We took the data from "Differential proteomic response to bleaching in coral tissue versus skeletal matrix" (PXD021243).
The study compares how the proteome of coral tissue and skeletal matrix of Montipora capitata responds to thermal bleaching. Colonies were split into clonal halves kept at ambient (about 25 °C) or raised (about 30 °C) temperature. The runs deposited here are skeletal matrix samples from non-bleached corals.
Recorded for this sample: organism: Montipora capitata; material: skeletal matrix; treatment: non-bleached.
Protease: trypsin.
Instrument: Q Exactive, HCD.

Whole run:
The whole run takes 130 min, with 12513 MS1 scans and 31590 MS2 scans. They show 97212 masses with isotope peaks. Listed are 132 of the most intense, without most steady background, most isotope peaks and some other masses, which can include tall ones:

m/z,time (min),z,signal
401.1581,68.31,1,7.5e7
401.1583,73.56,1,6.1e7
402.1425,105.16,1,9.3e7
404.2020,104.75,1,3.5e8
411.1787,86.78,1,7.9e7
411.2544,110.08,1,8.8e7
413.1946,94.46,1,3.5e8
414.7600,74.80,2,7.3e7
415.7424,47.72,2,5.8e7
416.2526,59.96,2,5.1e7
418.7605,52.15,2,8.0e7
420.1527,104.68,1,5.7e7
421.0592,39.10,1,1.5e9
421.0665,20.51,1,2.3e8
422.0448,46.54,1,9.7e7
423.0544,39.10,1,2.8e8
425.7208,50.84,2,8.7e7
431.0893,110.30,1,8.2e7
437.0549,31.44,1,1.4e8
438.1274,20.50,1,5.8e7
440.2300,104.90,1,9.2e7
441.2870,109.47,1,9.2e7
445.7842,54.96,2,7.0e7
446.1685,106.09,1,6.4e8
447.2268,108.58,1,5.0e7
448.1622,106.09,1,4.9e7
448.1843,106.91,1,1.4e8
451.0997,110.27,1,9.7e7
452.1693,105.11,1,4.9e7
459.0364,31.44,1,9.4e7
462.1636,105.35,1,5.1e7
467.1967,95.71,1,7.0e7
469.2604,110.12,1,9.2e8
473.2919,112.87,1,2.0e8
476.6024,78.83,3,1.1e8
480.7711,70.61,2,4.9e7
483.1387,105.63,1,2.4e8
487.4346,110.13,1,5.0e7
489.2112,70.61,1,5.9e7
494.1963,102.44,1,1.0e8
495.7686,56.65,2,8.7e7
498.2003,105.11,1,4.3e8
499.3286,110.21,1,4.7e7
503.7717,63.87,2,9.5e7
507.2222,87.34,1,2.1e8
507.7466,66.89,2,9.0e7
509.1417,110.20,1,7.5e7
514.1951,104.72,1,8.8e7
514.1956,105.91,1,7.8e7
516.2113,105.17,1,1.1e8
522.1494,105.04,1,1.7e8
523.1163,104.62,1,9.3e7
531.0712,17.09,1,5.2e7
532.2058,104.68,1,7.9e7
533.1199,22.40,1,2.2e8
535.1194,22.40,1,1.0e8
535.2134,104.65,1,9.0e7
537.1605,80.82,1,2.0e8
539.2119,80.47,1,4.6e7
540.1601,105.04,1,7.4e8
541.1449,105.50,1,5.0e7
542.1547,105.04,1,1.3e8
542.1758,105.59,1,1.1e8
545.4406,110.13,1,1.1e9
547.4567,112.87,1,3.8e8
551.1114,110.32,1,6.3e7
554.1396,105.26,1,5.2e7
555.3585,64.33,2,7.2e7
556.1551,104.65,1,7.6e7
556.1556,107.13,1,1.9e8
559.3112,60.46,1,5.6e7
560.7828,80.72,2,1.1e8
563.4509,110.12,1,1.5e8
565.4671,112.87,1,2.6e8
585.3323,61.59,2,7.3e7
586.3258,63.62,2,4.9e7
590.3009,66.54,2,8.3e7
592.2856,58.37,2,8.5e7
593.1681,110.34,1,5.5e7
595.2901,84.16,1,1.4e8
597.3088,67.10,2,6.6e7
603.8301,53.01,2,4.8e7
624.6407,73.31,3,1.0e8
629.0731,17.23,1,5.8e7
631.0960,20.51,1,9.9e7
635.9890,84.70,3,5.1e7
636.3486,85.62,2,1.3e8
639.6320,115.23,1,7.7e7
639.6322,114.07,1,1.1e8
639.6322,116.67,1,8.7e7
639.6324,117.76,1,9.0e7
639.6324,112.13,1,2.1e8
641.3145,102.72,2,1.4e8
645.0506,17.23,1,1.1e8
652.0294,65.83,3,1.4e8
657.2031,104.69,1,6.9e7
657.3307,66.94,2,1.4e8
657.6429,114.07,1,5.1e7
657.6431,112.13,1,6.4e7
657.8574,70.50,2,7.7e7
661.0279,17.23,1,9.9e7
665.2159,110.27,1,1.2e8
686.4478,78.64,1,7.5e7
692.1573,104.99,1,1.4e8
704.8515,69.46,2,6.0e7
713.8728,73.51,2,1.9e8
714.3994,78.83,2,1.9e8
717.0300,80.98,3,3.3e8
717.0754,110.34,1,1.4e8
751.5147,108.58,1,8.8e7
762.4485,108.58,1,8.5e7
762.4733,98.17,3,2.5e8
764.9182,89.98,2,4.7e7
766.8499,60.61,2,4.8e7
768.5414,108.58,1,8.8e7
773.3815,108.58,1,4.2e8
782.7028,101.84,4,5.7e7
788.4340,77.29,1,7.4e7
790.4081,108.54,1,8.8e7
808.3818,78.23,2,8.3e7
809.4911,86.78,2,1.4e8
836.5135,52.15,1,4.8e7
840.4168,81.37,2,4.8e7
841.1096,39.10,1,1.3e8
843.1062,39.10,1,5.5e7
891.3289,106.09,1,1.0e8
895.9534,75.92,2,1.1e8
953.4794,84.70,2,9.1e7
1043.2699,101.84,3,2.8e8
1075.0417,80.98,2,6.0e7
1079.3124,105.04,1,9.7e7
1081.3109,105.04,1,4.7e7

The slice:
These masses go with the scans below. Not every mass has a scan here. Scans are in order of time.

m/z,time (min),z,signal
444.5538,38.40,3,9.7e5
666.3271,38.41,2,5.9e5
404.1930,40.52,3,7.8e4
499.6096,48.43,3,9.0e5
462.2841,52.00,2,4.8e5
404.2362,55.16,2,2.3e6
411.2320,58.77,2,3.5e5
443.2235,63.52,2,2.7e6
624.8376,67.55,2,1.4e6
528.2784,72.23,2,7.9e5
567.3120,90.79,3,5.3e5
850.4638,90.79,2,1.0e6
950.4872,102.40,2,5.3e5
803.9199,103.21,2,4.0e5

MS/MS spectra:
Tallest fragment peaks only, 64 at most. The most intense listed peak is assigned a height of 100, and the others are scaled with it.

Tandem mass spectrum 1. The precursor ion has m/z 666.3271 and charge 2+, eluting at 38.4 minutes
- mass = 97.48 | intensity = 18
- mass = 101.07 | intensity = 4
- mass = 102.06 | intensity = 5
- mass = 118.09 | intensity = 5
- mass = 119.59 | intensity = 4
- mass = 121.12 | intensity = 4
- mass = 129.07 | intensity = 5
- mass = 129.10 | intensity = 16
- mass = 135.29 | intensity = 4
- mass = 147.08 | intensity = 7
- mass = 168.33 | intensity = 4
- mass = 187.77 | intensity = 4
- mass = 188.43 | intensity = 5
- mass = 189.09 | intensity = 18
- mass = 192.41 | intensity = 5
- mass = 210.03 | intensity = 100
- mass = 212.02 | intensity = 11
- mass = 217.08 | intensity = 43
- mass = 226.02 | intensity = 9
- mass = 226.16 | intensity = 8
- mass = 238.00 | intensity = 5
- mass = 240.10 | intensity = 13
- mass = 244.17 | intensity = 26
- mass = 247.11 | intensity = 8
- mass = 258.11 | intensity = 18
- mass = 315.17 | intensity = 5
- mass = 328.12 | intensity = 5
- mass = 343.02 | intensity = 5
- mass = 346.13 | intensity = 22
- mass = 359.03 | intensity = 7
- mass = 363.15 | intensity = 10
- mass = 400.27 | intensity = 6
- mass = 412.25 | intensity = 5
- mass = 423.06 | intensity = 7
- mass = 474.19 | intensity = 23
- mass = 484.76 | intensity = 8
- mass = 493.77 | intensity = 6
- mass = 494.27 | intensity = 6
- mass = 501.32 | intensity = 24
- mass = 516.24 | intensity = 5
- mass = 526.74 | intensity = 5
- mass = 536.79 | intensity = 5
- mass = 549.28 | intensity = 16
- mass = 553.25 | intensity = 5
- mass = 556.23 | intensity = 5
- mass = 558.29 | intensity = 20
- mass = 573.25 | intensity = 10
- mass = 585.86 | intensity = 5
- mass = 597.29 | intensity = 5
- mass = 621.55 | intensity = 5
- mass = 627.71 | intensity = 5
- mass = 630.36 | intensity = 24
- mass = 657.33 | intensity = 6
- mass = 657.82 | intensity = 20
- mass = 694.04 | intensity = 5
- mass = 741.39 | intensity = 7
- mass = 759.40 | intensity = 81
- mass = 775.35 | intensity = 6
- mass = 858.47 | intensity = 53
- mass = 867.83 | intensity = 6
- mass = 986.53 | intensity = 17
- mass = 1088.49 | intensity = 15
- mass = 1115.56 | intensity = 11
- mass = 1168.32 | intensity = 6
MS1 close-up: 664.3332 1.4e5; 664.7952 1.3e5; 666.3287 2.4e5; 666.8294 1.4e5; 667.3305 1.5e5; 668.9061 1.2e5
Possible identities:
1. SEEQVEETRPK | 0.99
Annotation:
* 759.40 = y6+
* 858.47 = y7+
* 217.08 = b2+
* 244.17 = y2+
* 630.36 = y5+
* 501.32 = y4+
* 474.19 = b4+
* 346.13 = b3+
* 558.29 = y9++
* 657.82 = precursor-NH3++
* 258.11 = int. EQ
* 189.09 = a2+
* 986.53 = y8+
* 129.10 = y1-H2O+
* 549.28 = y9-H2O++
* 1088.49 = b9+
* 240.10 = int. EQ-H2O
* 1115.56 = y9+
* 573.25 = b5+
* 226.16 = y2-H2O+
* 484.76 = y8-H2O++
* 741.39 = y6-H2O+
* 494.27 = y8++ 13C
* 493.77 = y8++
* 400.27 = y3+
* 657.33 = precursor-H2O++
* 556.23 = b5-NH3+
* 328.12 = b3-H2O+
* 102.06 = Imm-E
* 516.24 = int. EETR
* 101.07 = Imm-Q

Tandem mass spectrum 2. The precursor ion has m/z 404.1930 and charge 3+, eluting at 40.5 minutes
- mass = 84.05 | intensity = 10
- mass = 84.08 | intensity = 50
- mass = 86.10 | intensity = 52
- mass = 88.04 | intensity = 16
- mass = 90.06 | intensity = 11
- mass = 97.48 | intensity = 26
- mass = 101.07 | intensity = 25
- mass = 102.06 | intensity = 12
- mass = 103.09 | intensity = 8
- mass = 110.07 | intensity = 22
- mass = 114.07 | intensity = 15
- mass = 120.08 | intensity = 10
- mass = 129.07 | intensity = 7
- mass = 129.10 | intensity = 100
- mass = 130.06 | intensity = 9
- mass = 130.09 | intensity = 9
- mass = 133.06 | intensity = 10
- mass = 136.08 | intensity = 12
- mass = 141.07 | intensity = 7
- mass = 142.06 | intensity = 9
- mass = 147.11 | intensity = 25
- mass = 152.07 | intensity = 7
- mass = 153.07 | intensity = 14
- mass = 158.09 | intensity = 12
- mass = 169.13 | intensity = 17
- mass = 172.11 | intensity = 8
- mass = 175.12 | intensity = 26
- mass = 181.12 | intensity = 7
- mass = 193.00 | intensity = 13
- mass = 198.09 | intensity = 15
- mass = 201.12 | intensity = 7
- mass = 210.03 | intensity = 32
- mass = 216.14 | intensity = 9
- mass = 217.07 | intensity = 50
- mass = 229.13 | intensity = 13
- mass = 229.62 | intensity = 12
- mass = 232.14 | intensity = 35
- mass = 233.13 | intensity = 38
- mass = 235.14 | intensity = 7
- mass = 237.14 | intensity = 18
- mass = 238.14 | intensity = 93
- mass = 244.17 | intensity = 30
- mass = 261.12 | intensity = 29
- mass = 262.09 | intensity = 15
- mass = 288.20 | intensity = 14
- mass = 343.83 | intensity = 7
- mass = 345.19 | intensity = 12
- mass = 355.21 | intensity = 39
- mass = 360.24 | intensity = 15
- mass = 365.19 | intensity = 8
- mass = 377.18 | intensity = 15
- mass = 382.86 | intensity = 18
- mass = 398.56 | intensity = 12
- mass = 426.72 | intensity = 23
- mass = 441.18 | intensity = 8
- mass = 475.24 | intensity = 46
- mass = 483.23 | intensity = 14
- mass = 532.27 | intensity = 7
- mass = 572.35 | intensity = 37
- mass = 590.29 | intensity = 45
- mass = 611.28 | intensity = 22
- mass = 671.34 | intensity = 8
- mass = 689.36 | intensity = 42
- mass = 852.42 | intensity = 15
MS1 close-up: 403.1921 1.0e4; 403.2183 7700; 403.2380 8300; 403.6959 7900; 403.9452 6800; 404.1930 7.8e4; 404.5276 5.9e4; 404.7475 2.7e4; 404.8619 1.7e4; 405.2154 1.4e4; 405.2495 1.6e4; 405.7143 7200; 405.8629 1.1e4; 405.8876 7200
Possible identities:
1. M[Oxidation]NPYVDDKGR | 0.99
Annotation:
* 238.14 = y4++
* 84.08 = Imm-K-NH3
* 475.24 = y8++
* 590.29 = y5+
* 689.36 = y6+
* 232.14 = y2+
* 175.12 = y1+
* 426.72 = y7++
* 382.86 = precursor-CH4SO+++
* 88.04 = Imm-D
* 852.42 = y7+
* 198.09 = b2-CH4SO+
* 262.09 = b2+
* 360.24 = y3+
* 229.13 = y4-H2O++
* 345.19 = y6++
* 136.08 = Imm-Y
* 229.62 = y4-NH3++
* 158.09 = y1-NH3+
* 172.11 = y3-NH3++
* 532.27 = y9++

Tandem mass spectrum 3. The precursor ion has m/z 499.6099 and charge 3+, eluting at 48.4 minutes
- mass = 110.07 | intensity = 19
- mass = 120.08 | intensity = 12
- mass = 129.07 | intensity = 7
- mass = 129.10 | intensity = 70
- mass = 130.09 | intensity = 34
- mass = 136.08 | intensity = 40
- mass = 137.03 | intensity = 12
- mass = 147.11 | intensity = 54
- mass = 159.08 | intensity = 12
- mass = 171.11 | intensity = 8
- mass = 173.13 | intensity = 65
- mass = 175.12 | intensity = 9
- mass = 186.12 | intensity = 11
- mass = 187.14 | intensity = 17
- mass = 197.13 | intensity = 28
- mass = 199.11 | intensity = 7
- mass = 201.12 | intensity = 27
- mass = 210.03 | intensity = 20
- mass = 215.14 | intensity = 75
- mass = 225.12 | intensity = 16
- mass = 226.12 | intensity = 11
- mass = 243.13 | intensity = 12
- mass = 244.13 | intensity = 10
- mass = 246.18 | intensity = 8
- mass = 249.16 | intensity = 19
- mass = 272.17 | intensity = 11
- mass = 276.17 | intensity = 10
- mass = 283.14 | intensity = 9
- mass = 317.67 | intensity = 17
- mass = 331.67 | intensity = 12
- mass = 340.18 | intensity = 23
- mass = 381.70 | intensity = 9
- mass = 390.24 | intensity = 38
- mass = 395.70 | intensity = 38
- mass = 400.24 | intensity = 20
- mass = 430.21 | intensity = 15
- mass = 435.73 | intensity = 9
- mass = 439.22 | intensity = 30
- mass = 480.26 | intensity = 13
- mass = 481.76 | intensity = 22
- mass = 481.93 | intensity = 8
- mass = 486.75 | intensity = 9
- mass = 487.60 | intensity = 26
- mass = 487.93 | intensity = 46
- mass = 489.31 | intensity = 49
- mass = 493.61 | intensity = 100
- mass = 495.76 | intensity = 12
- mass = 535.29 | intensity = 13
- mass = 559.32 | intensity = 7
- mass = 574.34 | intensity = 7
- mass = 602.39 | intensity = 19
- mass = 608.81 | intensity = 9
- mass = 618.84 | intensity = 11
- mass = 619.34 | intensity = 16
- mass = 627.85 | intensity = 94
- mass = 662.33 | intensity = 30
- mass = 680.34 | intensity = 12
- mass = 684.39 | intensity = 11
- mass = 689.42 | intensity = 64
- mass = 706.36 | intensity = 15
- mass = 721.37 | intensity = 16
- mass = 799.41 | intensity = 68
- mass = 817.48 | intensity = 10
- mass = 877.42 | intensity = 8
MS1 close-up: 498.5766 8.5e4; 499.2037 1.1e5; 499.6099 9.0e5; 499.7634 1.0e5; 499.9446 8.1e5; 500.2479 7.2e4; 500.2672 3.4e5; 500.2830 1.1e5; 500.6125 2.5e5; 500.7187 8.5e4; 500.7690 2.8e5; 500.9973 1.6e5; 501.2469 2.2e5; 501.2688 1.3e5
Possible identities:
1. ELGKDHQSIVGSVK | 0.99
Annotation:
* 493.61 = precursor-H2O+++
* 627.85 = y12++
* 215.14 = a2+
* 129.10 = y1-H2O+
* 173.13 = int. SI-CO
* 689.42 = y7+
* 147.11 = y1+
* 489.31 = y5+
* 390.24 = y4+
* 395.70 = b7-H2O++
* 130.09 = y1-NH3+
* 662.33 = b6-H2O+
* 439.22 = b8-H2O++
* 201.12 = int. SI
* 400.24 = y8-H2O++
* 602.39 = y6+
* 110.07 = Imm-H
* 225.12 = b2-H2O+
* 535.29 = y10++
* 680.34 = b6+
* 331.67 = b6-H2O++
* 495.76 = b9-H2O++
* 243.13 = b2+
* 684.39 = y13++
* 186.12 = int. GK
* 618.84 = y12-H2O++
* 817.48 = y8+
* 244.13 = int. KD
* 246.18 = y2+
* 877.42 = b8-H2O+
* 171.11 = int. LG

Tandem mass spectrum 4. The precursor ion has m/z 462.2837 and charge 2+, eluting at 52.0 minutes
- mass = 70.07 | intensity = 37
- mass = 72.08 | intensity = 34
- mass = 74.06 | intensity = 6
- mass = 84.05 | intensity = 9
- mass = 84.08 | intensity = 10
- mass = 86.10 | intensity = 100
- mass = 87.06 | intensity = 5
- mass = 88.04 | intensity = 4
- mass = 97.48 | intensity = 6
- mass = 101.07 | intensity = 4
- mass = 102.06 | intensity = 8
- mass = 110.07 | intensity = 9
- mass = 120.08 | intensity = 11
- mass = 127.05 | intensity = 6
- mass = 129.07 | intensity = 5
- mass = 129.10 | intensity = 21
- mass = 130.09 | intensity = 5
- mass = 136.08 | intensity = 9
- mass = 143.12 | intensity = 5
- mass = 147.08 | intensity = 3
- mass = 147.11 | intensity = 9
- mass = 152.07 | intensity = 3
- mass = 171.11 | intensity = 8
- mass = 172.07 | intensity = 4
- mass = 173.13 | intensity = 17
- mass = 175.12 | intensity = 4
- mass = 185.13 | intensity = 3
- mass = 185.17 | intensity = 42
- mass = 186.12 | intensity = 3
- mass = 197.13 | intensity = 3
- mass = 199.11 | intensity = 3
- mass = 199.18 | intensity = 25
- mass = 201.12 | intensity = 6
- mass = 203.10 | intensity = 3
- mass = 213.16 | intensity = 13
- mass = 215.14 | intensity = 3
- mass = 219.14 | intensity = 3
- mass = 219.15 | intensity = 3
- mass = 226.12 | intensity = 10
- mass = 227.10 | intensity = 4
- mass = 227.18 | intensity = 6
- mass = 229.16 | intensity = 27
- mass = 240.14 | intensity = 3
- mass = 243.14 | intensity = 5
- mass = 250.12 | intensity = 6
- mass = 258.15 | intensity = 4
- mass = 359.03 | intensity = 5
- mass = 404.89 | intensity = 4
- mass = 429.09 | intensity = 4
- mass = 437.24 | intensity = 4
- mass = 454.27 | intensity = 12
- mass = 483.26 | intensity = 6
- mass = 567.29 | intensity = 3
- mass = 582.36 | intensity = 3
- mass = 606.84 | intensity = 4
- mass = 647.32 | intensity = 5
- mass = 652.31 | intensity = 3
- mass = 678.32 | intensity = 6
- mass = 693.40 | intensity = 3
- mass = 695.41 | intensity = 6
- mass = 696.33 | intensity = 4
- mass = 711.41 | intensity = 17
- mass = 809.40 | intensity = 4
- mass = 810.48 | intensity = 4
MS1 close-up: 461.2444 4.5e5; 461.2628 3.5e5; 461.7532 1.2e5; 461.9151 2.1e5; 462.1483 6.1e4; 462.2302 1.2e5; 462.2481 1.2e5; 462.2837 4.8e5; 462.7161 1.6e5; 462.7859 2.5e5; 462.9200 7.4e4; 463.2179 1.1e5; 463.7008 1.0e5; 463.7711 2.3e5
Possible identities:
1. LVEKPQPI | 0.99
Annotation:
* 86.10 = Imm-L/I
* 185.17 = a2+
* 70.07 = Imm-P
* 72.08 = Imm-V
* 229.16 = y2+
* 711.41 = y6+
* 213.16 = b2+
* 454.27 = y4+
* 226.12 = int. PQ
* 84.08 = Imm-K-NH3
* 84.05 = Imm-E-H2O
* 102.06 = Imm-E
* 483.26 = int. EKPQ
* 695.41 = b6+
* 101.07 = Imm-Q
* 810.48 = y7+
* 437.24 = y4-NH3+
* 258.15 = int. EK
* 582.36 = y5+
* 240.14 = int. EK-H2O
* 693.40 = y6-H2O+

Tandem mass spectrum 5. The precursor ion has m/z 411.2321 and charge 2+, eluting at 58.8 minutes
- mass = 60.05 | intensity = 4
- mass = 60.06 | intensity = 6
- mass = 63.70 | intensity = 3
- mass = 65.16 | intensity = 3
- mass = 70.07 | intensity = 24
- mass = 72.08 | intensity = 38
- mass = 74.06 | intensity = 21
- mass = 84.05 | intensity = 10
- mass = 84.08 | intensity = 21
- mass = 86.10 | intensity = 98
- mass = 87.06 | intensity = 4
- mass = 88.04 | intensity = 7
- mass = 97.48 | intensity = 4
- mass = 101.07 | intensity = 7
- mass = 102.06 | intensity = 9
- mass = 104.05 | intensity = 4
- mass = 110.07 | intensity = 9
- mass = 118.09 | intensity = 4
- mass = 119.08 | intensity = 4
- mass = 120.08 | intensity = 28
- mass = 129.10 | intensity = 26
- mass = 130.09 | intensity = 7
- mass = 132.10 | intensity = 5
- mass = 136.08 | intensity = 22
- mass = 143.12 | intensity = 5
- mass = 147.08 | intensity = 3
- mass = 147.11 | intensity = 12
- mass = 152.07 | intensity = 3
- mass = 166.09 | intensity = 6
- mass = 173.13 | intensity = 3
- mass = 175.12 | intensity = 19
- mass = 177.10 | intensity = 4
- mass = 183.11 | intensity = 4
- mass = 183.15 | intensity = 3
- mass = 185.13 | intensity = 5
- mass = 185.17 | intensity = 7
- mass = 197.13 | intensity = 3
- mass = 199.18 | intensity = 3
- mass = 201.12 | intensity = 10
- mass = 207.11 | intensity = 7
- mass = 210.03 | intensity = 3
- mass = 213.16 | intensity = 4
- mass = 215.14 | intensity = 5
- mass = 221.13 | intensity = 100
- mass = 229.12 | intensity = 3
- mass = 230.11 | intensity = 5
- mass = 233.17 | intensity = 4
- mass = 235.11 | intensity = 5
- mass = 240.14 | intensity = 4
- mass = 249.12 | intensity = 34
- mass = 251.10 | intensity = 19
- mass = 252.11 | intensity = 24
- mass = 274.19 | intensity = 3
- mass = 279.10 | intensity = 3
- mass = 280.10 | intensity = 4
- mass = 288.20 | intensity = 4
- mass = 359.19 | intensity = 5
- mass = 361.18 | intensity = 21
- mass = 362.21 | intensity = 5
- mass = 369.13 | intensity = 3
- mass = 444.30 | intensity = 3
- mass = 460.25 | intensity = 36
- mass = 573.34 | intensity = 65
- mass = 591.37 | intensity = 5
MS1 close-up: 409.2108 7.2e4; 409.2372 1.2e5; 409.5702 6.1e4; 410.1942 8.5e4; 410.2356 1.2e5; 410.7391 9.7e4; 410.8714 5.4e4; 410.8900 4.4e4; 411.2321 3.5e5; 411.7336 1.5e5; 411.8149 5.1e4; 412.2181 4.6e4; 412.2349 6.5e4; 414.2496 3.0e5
Possible identities:
1. TFLVADR | 0.80
Annotation:
* 221.13 = a2+
* 86.10 = Imm-L/I
* 573.34 = y5+
* 72.08 = Imm-V
* 460.25 = y4+
* 249.12 = b2+
* 120.08 = Imm-F
* 361.18 = y3+
* 74.06 = a1+
* 175.12 = y1+
* 185.17 = int. LV-CO
* 88.04 = Imm-D
* 362.21 = b3+
* 213.16 = int. LV

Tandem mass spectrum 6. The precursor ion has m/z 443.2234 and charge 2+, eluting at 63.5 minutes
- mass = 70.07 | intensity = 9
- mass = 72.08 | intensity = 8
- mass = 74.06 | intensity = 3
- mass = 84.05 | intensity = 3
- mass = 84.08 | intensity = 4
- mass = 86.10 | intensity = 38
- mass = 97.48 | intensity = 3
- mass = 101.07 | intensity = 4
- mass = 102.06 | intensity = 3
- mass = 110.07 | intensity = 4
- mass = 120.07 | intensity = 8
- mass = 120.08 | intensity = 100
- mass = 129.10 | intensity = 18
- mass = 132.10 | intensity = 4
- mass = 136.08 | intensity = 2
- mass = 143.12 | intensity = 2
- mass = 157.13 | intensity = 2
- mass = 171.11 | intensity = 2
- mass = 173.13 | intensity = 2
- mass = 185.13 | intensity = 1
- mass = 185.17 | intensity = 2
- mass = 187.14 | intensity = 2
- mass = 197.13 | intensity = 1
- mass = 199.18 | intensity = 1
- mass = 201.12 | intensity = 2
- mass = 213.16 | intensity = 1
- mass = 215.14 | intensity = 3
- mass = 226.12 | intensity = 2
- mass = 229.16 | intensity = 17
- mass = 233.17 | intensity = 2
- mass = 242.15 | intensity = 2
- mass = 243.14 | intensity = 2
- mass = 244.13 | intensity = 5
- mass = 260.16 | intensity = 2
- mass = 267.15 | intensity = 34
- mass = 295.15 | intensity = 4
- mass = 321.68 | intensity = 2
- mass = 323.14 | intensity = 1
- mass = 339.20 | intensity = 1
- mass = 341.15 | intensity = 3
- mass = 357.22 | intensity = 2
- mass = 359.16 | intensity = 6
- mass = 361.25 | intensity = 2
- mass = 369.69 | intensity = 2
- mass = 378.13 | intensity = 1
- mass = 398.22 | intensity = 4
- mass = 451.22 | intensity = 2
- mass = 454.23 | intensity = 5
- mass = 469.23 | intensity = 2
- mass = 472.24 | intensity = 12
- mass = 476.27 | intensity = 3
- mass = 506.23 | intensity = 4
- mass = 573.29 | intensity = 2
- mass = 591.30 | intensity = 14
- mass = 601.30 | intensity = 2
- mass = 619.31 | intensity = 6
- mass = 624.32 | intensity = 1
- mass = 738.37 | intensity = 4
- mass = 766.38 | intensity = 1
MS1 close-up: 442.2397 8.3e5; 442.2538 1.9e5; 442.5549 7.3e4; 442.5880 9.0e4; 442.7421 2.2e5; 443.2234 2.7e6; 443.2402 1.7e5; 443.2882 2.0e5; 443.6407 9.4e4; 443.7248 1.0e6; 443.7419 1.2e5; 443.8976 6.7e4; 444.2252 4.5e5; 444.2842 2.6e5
Possible identities: no reliable match

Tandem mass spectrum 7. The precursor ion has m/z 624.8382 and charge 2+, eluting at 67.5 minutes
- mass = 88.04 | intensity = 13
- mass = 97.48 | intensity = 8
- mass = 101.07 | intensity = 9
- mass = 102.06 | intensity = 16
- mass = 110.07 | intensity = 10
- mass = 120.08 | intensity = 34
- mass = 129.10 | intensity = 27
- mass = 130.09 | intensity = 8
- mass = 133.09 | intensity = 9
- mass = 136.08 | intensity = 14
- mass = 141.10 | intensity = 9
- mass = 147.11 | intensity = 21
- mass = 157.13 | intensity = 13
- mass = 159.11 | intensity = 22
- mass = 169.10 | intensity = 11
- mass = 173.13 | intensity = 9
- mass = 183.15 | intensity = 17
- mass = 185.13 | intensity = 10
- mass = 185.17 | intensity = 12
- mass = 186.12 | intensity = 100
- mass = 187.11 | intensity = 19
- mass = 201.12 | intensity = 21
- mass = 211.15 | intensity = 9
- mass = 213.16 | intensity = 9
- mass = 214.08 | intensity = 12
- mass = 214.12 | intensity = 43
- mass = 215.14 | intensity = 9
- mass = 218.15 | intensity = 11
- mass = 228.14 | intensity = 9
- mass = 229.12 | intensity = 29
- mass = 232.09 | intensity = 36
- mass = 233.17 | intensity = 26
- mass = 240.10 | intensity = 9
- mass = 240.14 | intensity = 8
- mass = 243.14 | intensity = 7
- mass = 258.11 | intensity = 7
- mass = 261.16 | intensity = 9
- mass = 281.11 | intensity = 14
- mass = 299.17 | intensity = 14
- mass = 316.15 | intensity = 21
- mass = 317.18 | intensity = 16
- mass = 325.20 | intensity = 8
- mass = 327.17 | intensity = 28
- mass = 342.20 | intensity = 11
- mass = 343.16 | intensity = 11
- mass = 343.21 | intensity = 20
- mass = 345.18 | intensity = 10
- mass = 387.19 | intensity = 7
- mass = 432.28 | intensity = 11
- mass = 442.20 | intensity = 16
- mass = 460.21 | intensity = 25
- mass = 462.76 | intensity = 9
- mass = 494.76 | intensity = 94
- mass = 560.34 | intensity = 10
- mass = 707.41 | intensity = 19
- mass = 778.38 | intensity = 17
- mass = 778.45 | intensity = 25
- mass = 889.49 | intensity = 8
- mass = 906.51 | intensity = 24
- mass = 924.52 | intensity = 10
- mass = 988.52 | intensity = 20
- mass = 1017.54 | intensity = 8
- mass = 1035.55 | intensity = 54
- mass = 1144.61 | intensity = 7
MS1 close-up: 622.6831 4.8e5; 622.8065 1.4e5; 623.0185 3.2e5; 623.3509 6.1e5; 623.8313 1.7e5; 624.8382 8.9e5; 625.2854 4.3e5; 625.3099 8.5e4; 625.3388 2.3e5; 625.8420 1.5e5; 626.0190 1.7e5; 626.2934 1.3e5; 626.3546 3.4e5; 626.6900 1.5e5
Possible identities:
1. NVEQAFQTIAK | 0.99
Annotation:
* 186.12 = a2+
* 1035.55 = y9+
* 214.12 = b2+
* 120.08 = Imm-F
* 129.10 = y1-H2O+
* 778.45 = y7+
* 906.51 = y8+
* 147.11 = y1+
* 201.12 = y2-NH3+
* 707.41 = y6+
* 102.06 = Imm-E
* 432.28 = y4+
* 218.15 = y2+
* 343.16 = b3+
* 560.34 = y5+
* 101.07 = Imm-Q
* 130.09 = y1-NH3+
* 1017.54 = y9-H2O+
* 889.49 = y8-NH3+

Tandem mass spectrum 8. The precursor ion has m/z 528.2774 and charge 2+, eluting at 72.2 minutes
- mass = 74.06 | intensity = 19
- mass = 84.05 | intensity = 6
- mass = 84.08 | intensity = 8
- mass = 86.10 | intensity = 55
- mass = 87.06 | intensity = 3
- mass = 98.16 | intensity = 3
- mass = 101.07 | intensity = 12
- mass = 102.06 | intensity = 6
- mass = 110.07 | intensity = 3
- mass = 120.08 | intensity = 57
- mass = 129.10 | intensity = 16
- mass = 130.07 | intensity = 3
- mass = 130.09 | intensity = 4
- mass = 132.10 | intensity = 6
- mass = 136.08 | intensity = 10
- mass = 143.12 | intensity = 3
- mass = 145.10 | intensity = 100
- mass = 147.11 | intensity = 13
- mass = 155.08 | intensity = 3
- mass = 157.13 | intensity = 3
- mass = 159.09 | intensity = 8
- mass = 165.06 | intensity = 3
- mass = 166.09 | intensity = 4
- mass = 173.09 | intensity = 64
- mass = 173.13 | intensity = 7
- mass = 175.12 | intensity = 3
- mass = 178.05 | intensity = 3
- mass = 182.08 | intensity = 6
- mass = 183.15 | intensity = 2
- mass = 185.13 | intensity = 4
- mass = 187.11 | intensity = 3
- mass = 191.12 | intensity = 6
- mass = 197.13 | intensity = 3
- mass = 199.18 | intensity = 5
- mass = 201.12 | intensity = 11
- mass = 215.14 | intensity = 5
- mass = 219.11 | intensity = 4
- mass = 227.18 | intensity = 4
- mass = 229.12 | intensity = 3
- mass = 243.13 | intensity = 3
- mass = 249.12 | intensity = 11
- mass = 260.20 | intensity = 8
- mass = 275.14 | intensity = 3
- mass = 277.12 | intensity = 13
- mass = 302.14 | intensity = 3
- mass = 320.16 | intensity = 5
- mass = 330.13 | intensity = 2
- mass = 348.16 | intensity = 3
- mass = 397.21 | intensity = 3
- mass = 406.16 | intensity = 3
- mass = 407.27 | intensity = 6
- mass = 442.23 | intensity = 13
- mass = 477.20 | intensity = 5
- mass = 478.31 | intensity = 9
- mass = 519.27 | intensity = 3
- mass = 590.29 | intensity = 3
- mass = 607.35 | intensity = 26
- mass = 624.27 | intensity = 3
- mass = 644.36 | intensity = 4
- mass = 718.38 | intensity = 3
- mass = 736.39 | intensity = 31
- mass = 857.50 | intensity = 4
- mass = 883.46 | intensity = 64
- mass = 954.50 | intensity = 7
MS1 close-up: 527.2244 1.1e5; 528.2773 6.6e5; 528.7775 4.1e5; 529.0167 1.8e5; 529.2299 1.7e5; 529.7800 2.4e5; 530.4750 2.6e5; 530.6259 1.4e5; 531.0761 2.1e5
Possible identities:
1. TAFEEAFLK | 0.99
Annotation:
* 145.10 = a2+
* 173.09 = b2+
* 883.46 = y7+
* 120.08 = Imm-F
* 86.10 = Imm-L/I
* 736.39 = y6+
* 607.35 = y5+
* 74.06 = a1+
* 129.10 = y1-H2O+
* 442.23 = y7++
* 147.11 = y1+
* 277.12 = int. FE
* 249.12 = int. FE-CO
* 478.31 = y4+
* 84.08 = Imm-K-NH3
* 260.20 = y2+
* 954.50 = y8+
* 407.27 = y3+
* 84.05 = Imm-E-H2O
* 102.06 = Imm-E
* 191.12 = int. AF-CO
* 477.20 = int. AFEE
* 320.16 = b3+
* 130.09 = y1-NH3+
* 219.11 = int. AF
* 406.16 = int. FEE
* 718.38 = y6-H2O+
* 519.27 = precursor-H2O++
* 155.08 = b2-H2O+
* 348.16 = int. AFE
* 330.13 = int. EEA

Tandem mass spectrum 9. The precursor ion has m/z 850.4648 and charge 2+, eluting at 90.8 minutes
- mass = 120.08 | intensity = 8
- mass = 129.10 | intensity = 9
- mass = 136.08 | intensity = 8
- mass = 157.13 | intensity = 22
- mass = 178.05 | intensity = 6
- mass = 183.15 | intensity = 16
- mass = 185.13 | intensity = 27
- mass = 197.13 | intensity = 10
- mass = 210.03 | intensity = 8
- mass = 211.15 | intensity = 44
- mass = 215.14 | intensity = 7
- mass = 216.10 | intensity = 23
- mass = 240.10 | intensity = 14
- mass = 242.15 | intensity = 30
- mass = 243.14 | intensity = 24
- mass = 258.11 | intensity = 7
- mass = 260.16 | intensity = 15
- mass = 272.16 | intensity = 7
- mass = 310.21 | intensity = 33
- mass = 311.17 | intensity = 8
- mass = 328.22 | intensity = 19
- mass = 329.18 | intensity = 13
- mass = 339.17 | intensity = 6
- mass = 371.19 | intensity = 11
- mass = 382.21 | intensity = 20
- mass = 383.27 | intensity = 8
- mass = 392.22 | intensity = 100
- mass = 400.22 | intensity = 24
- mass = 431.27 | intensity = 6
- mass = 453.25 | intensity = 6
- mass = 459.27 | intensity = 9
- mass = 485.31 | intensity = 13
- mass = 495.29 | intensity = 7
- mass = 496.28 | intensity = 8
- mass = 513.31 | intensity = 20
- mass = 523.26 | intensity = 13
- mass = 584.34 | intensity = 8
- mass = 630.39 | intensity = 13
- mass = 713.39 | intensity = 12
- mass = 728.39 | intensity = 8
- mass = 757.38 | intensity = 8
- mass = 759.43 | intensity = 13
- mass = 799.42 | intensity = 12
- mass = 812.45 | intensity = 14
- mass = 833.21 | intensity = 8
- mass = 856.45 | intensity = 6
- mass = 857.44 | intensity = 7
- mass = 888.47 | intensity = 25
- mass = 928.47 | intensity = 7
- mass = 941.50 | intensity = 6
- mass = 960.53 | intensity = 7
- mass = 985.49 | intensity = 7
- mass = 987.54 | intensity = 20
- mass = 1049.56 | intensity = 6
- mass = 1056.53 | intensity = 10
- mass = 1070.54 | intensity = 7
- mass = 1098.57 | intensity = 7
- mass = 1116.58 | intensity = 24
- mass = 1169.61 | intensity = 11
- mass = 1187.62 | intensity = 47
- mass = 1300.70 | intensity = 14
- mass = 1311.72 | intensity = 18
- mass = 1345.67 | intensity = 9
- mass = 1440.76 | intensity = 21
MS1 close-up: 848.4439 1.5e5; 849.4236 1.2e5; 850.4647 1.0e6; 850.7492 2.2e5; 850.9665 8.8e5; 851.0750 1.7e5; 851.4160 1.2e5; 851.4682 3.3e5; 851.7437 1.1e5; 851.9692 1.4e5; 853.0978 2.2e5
Possible identities:
1. ALSQLAEVEEKIEQL | 0.99
Annotation:
* 1187.62 = y10+
* 242.15 = y2-H2O+
* 185.13 = b2+
* 888.47 = y7+
* 1116.58 = y9+
* 400.22 = b4+
* 243.14 = y2-NH3+
* 216.10 = int. SQ
* 157.13 = a2+
* 1440.76 = b13+
* 987.54 = y8+
* 382.21 = b4-H2O+
* 513.31 = b5+
* 1311.72 = b12+
* 260.16 = y2+
* 1300.70 = y11+
* 812.45 = b8+
* 240.10 = int. EQ-H2O
* 329.18 = int. LSQ
* 485.31 = a5+
* 759.43 = y6+
* 630.39 = y5+
* 713.39 = b7+
* 371.19 = y3-H2O+
* 1169.61 = y10-H2O+
* 496.28 = b5-NH3+
* 311.17 = int. LSQ-H2O
* 584.34 = b6+
* 1098.57 = y9-H2O+
* 258.11 = int. EQ
* 272.16 = b3+
* 495.29 = b5-H2O+
* 1070.54 = b10+
* 941.50 = b9+

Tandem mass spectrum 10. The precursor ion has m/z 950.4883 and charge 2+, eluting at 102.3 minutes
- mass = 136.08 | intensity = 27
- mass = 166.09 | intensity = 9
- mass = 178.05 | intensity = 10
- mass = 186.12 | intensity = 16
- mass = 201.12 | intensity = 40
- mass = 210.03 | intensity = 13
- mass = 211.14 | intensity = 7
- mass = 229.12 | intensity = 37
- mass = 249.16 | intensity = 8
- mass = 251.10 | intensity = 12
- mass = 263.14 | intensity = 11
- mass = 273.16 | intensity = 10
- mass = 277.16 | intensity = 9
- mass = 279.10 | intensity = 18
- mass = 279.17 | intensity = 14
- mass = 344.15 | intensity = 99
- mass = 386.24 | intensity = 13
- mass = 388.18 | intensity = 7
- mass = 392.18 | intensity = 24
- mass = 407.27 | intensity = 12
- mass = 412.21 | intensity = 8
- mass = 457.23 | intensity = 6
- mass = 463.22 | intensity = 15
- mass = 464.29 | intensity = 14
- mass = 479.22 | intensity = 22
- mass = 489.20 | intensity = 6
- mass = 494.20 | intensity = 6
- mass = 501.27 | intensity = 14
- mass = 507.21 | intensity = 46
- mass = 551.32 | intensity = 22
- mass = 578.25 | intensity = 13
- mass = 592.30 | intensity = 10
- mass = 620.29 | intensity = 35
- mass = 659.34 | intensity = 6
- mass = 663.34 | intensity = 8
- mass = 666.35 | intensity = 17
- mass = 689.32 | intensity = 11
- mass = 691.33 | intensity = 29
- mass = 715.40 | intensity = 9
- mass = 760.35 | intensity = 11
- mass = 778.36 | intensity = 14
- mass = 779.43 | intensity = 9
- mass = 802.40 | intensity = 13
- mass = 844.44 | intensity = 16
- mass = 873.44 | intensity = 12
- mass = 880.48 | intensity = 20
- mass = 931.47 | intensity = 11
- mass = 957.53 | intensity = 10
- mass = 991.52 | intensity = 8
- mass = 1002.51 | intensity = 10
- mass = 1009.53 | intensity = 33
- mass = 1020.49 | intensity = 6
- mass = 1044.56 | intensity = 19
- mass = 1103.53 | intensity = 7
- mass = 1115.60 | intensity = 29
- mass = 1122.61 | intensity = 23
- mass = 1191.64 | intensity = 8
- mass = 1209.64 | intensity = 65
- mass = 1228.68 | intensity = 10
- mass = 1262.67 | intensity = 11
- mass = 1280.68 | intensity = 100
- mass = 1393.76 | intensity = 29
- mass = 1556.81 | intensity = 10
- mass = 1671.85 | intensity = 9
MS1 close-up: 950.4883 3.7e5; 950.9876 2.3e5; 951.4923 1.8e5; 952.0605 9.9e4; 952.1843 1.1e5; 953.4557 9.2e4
Possible identities:
1. DLDYLASLETIDSGKLF | 0.99
Annotation:
* 1280.68 = y12+
* 344.15 = b3+
* 1209.64 = y11+
* 507.21 = b4+
* 201.12 = a2+
* 229.12 = b2+
* 620.29 = b5+
* 1009.53 = y9+
* 1393.76 = y13+
* 691.33 = b6+
* 136.08 = Imm-Y
* 392.18 = int. LDY
* 1122.61 = y10+
* 551.32 = y5+
* 479.22 = a4+
* 880.48 = y8+
* 279.10 = int. DY
* 666.35 = y6+
* 186.12 = int. GK
* 463.22 = int. DYLA
* 464.29 = y4+
* 778.36 = b7+
* 279.17 = y2+
* 386.24 = int. SGKL
* 802.40 = b15-H2O++
* 251.10 = int. DY-CO
* 873.44 = b8-H2O+
* 407.27 = y3+
* 1262.67 = y12-H2O+
* 760.35 = b7-H2O+
* 592.30 = a5+
* 273.16 = int. SGK
* 1671.85 = y15+
* 166.09 = y1+
* 277.16 = int. YL
* 779.43 = y7+
* 991.52 = y9-H2O+
* 663.34 = a6+
* 249.16 = int. YL-CO
* 1191.64 = y11-H2O+
* 388.18 = int. DSGK
* 1103.53 = b10-H2O+
* 1020.49 = b9+
* 489.20 = b4-H2O+

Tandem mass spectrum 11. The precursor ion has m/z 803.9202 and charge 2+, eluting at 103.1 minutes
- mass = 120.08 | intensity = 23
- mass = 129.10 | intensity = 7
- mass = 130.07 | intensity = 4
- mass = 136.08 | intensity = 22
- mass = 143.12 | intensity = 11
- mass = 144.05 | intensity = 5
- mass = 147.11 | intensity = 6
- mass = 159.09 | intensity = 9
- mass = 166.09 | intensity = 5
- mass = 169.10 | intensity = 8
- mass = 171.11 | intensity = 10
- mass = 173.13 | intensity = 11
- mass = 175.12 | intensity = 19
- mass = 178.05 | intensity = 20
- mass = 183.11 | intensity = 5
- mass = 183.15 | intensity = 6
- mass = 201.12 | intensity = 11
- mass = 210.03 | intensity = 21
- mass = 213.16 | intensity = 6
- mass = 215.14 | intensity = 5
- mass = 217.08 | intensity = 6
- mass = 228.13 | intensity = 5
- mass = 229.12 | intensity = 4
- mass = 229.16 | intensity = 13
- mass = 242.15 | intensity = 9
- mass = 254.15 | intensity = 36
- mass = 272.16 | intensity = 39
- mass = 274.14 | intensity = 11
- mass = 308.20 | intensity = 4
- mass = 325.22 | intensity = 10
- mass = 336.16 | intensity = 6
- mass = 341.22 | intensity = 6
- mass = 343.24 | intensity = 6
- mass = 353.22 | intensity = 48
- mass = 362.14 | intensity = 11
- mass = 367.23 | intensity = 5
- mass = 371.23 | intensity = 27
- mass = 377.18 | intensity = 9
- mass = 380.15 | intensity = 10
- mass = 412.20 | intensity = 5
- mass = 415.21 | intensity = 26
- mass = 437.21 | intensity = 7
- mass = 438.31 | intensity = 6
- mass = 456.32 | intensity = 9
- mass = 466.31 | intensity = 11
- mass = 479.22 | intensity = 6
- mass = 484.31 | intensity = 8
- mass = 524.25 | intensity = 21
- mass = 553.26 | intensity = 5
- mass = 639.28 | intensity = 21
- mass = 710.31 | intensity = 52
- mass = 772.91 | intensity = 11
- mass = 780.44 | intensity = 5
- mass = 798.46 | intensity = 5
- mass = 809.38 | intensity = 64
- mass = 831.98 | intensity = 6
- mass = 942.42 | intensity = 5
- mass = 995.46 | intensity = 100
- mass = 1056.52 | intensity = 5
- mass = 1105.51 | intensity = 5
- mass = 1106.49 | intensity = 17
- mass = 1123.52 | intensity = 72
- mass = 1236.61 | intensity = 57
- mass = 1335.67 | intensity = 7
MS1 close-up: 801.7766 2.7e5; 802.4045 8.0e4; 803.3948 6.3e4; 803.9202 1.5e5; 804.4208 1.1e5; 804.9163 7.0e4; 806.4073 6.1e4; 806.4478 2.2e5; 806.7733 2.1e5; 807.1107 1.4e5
Possible identities:
1. GLTVLQWVADFSDR | 0.99
Annotation:
* 995.46 = y8+
* 1123.52 = y9+
* 809.38 = y7+
* 1236.61 = y10+
* 710.31 = y6+
* 353.22 = b4-H2O+
* 272.16 = b3+
* 254.15 = b3-H2O+
* 371.23 = b4+
* 120.08 = Imm-F
* 524.25 = y4+
* 639.28 = y5+
* 175.12 = y1+
* 1106.49 = y9-NH3+
* 143.12 = a2+
* 466.31 = b5-H2O+
* 201.12 = int. TV
* 173.13 = int. TV-CO
* 171.11 = b2+
* 242.15 = int. LQ
* 159.09 = Imm-W
* 456.32 = a5+
* 377.18 = y3+
* 484.31 = b5+
* 1335.67 = y11+
* 341.22 = int. VLQ
* 213.16 = int. VL
* 343.24 = a4+
* 798.46 = b7+
* 780.44 = b7-H2O+
* 215.14 = int. LT
* 553.26 = y9-H2O++
* 1105.51 = y9-H2O+
* 183.11 = int. TV-H2O

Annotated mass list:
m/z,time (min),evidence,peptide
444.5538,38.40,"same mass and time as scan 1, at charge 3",SEEQVEETRPK
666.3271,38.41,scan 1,SEEQVEETRPK
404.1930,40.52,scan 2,M[Oxidation]NPYVDDKGR
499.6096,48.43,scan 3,ELGKDHQSIVGSVK
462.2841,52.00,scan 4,LVEKPQPI
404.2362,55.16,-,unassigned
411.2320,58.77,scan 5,TFLVADR (uncertain)
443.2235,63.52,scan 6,unassigned
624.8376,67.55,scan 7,NVEQAFQTIAK
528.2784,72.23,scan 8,TAFEEAFLK
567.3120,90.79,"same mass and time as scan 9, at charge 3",ALSQLAEVEEKIEQL
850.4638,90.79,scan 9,ALSQLAEVEEKIEQL
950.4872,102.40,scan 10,DLDYLASLETIDSGKLF
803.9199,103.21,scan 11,GLTVLQWVADFSDR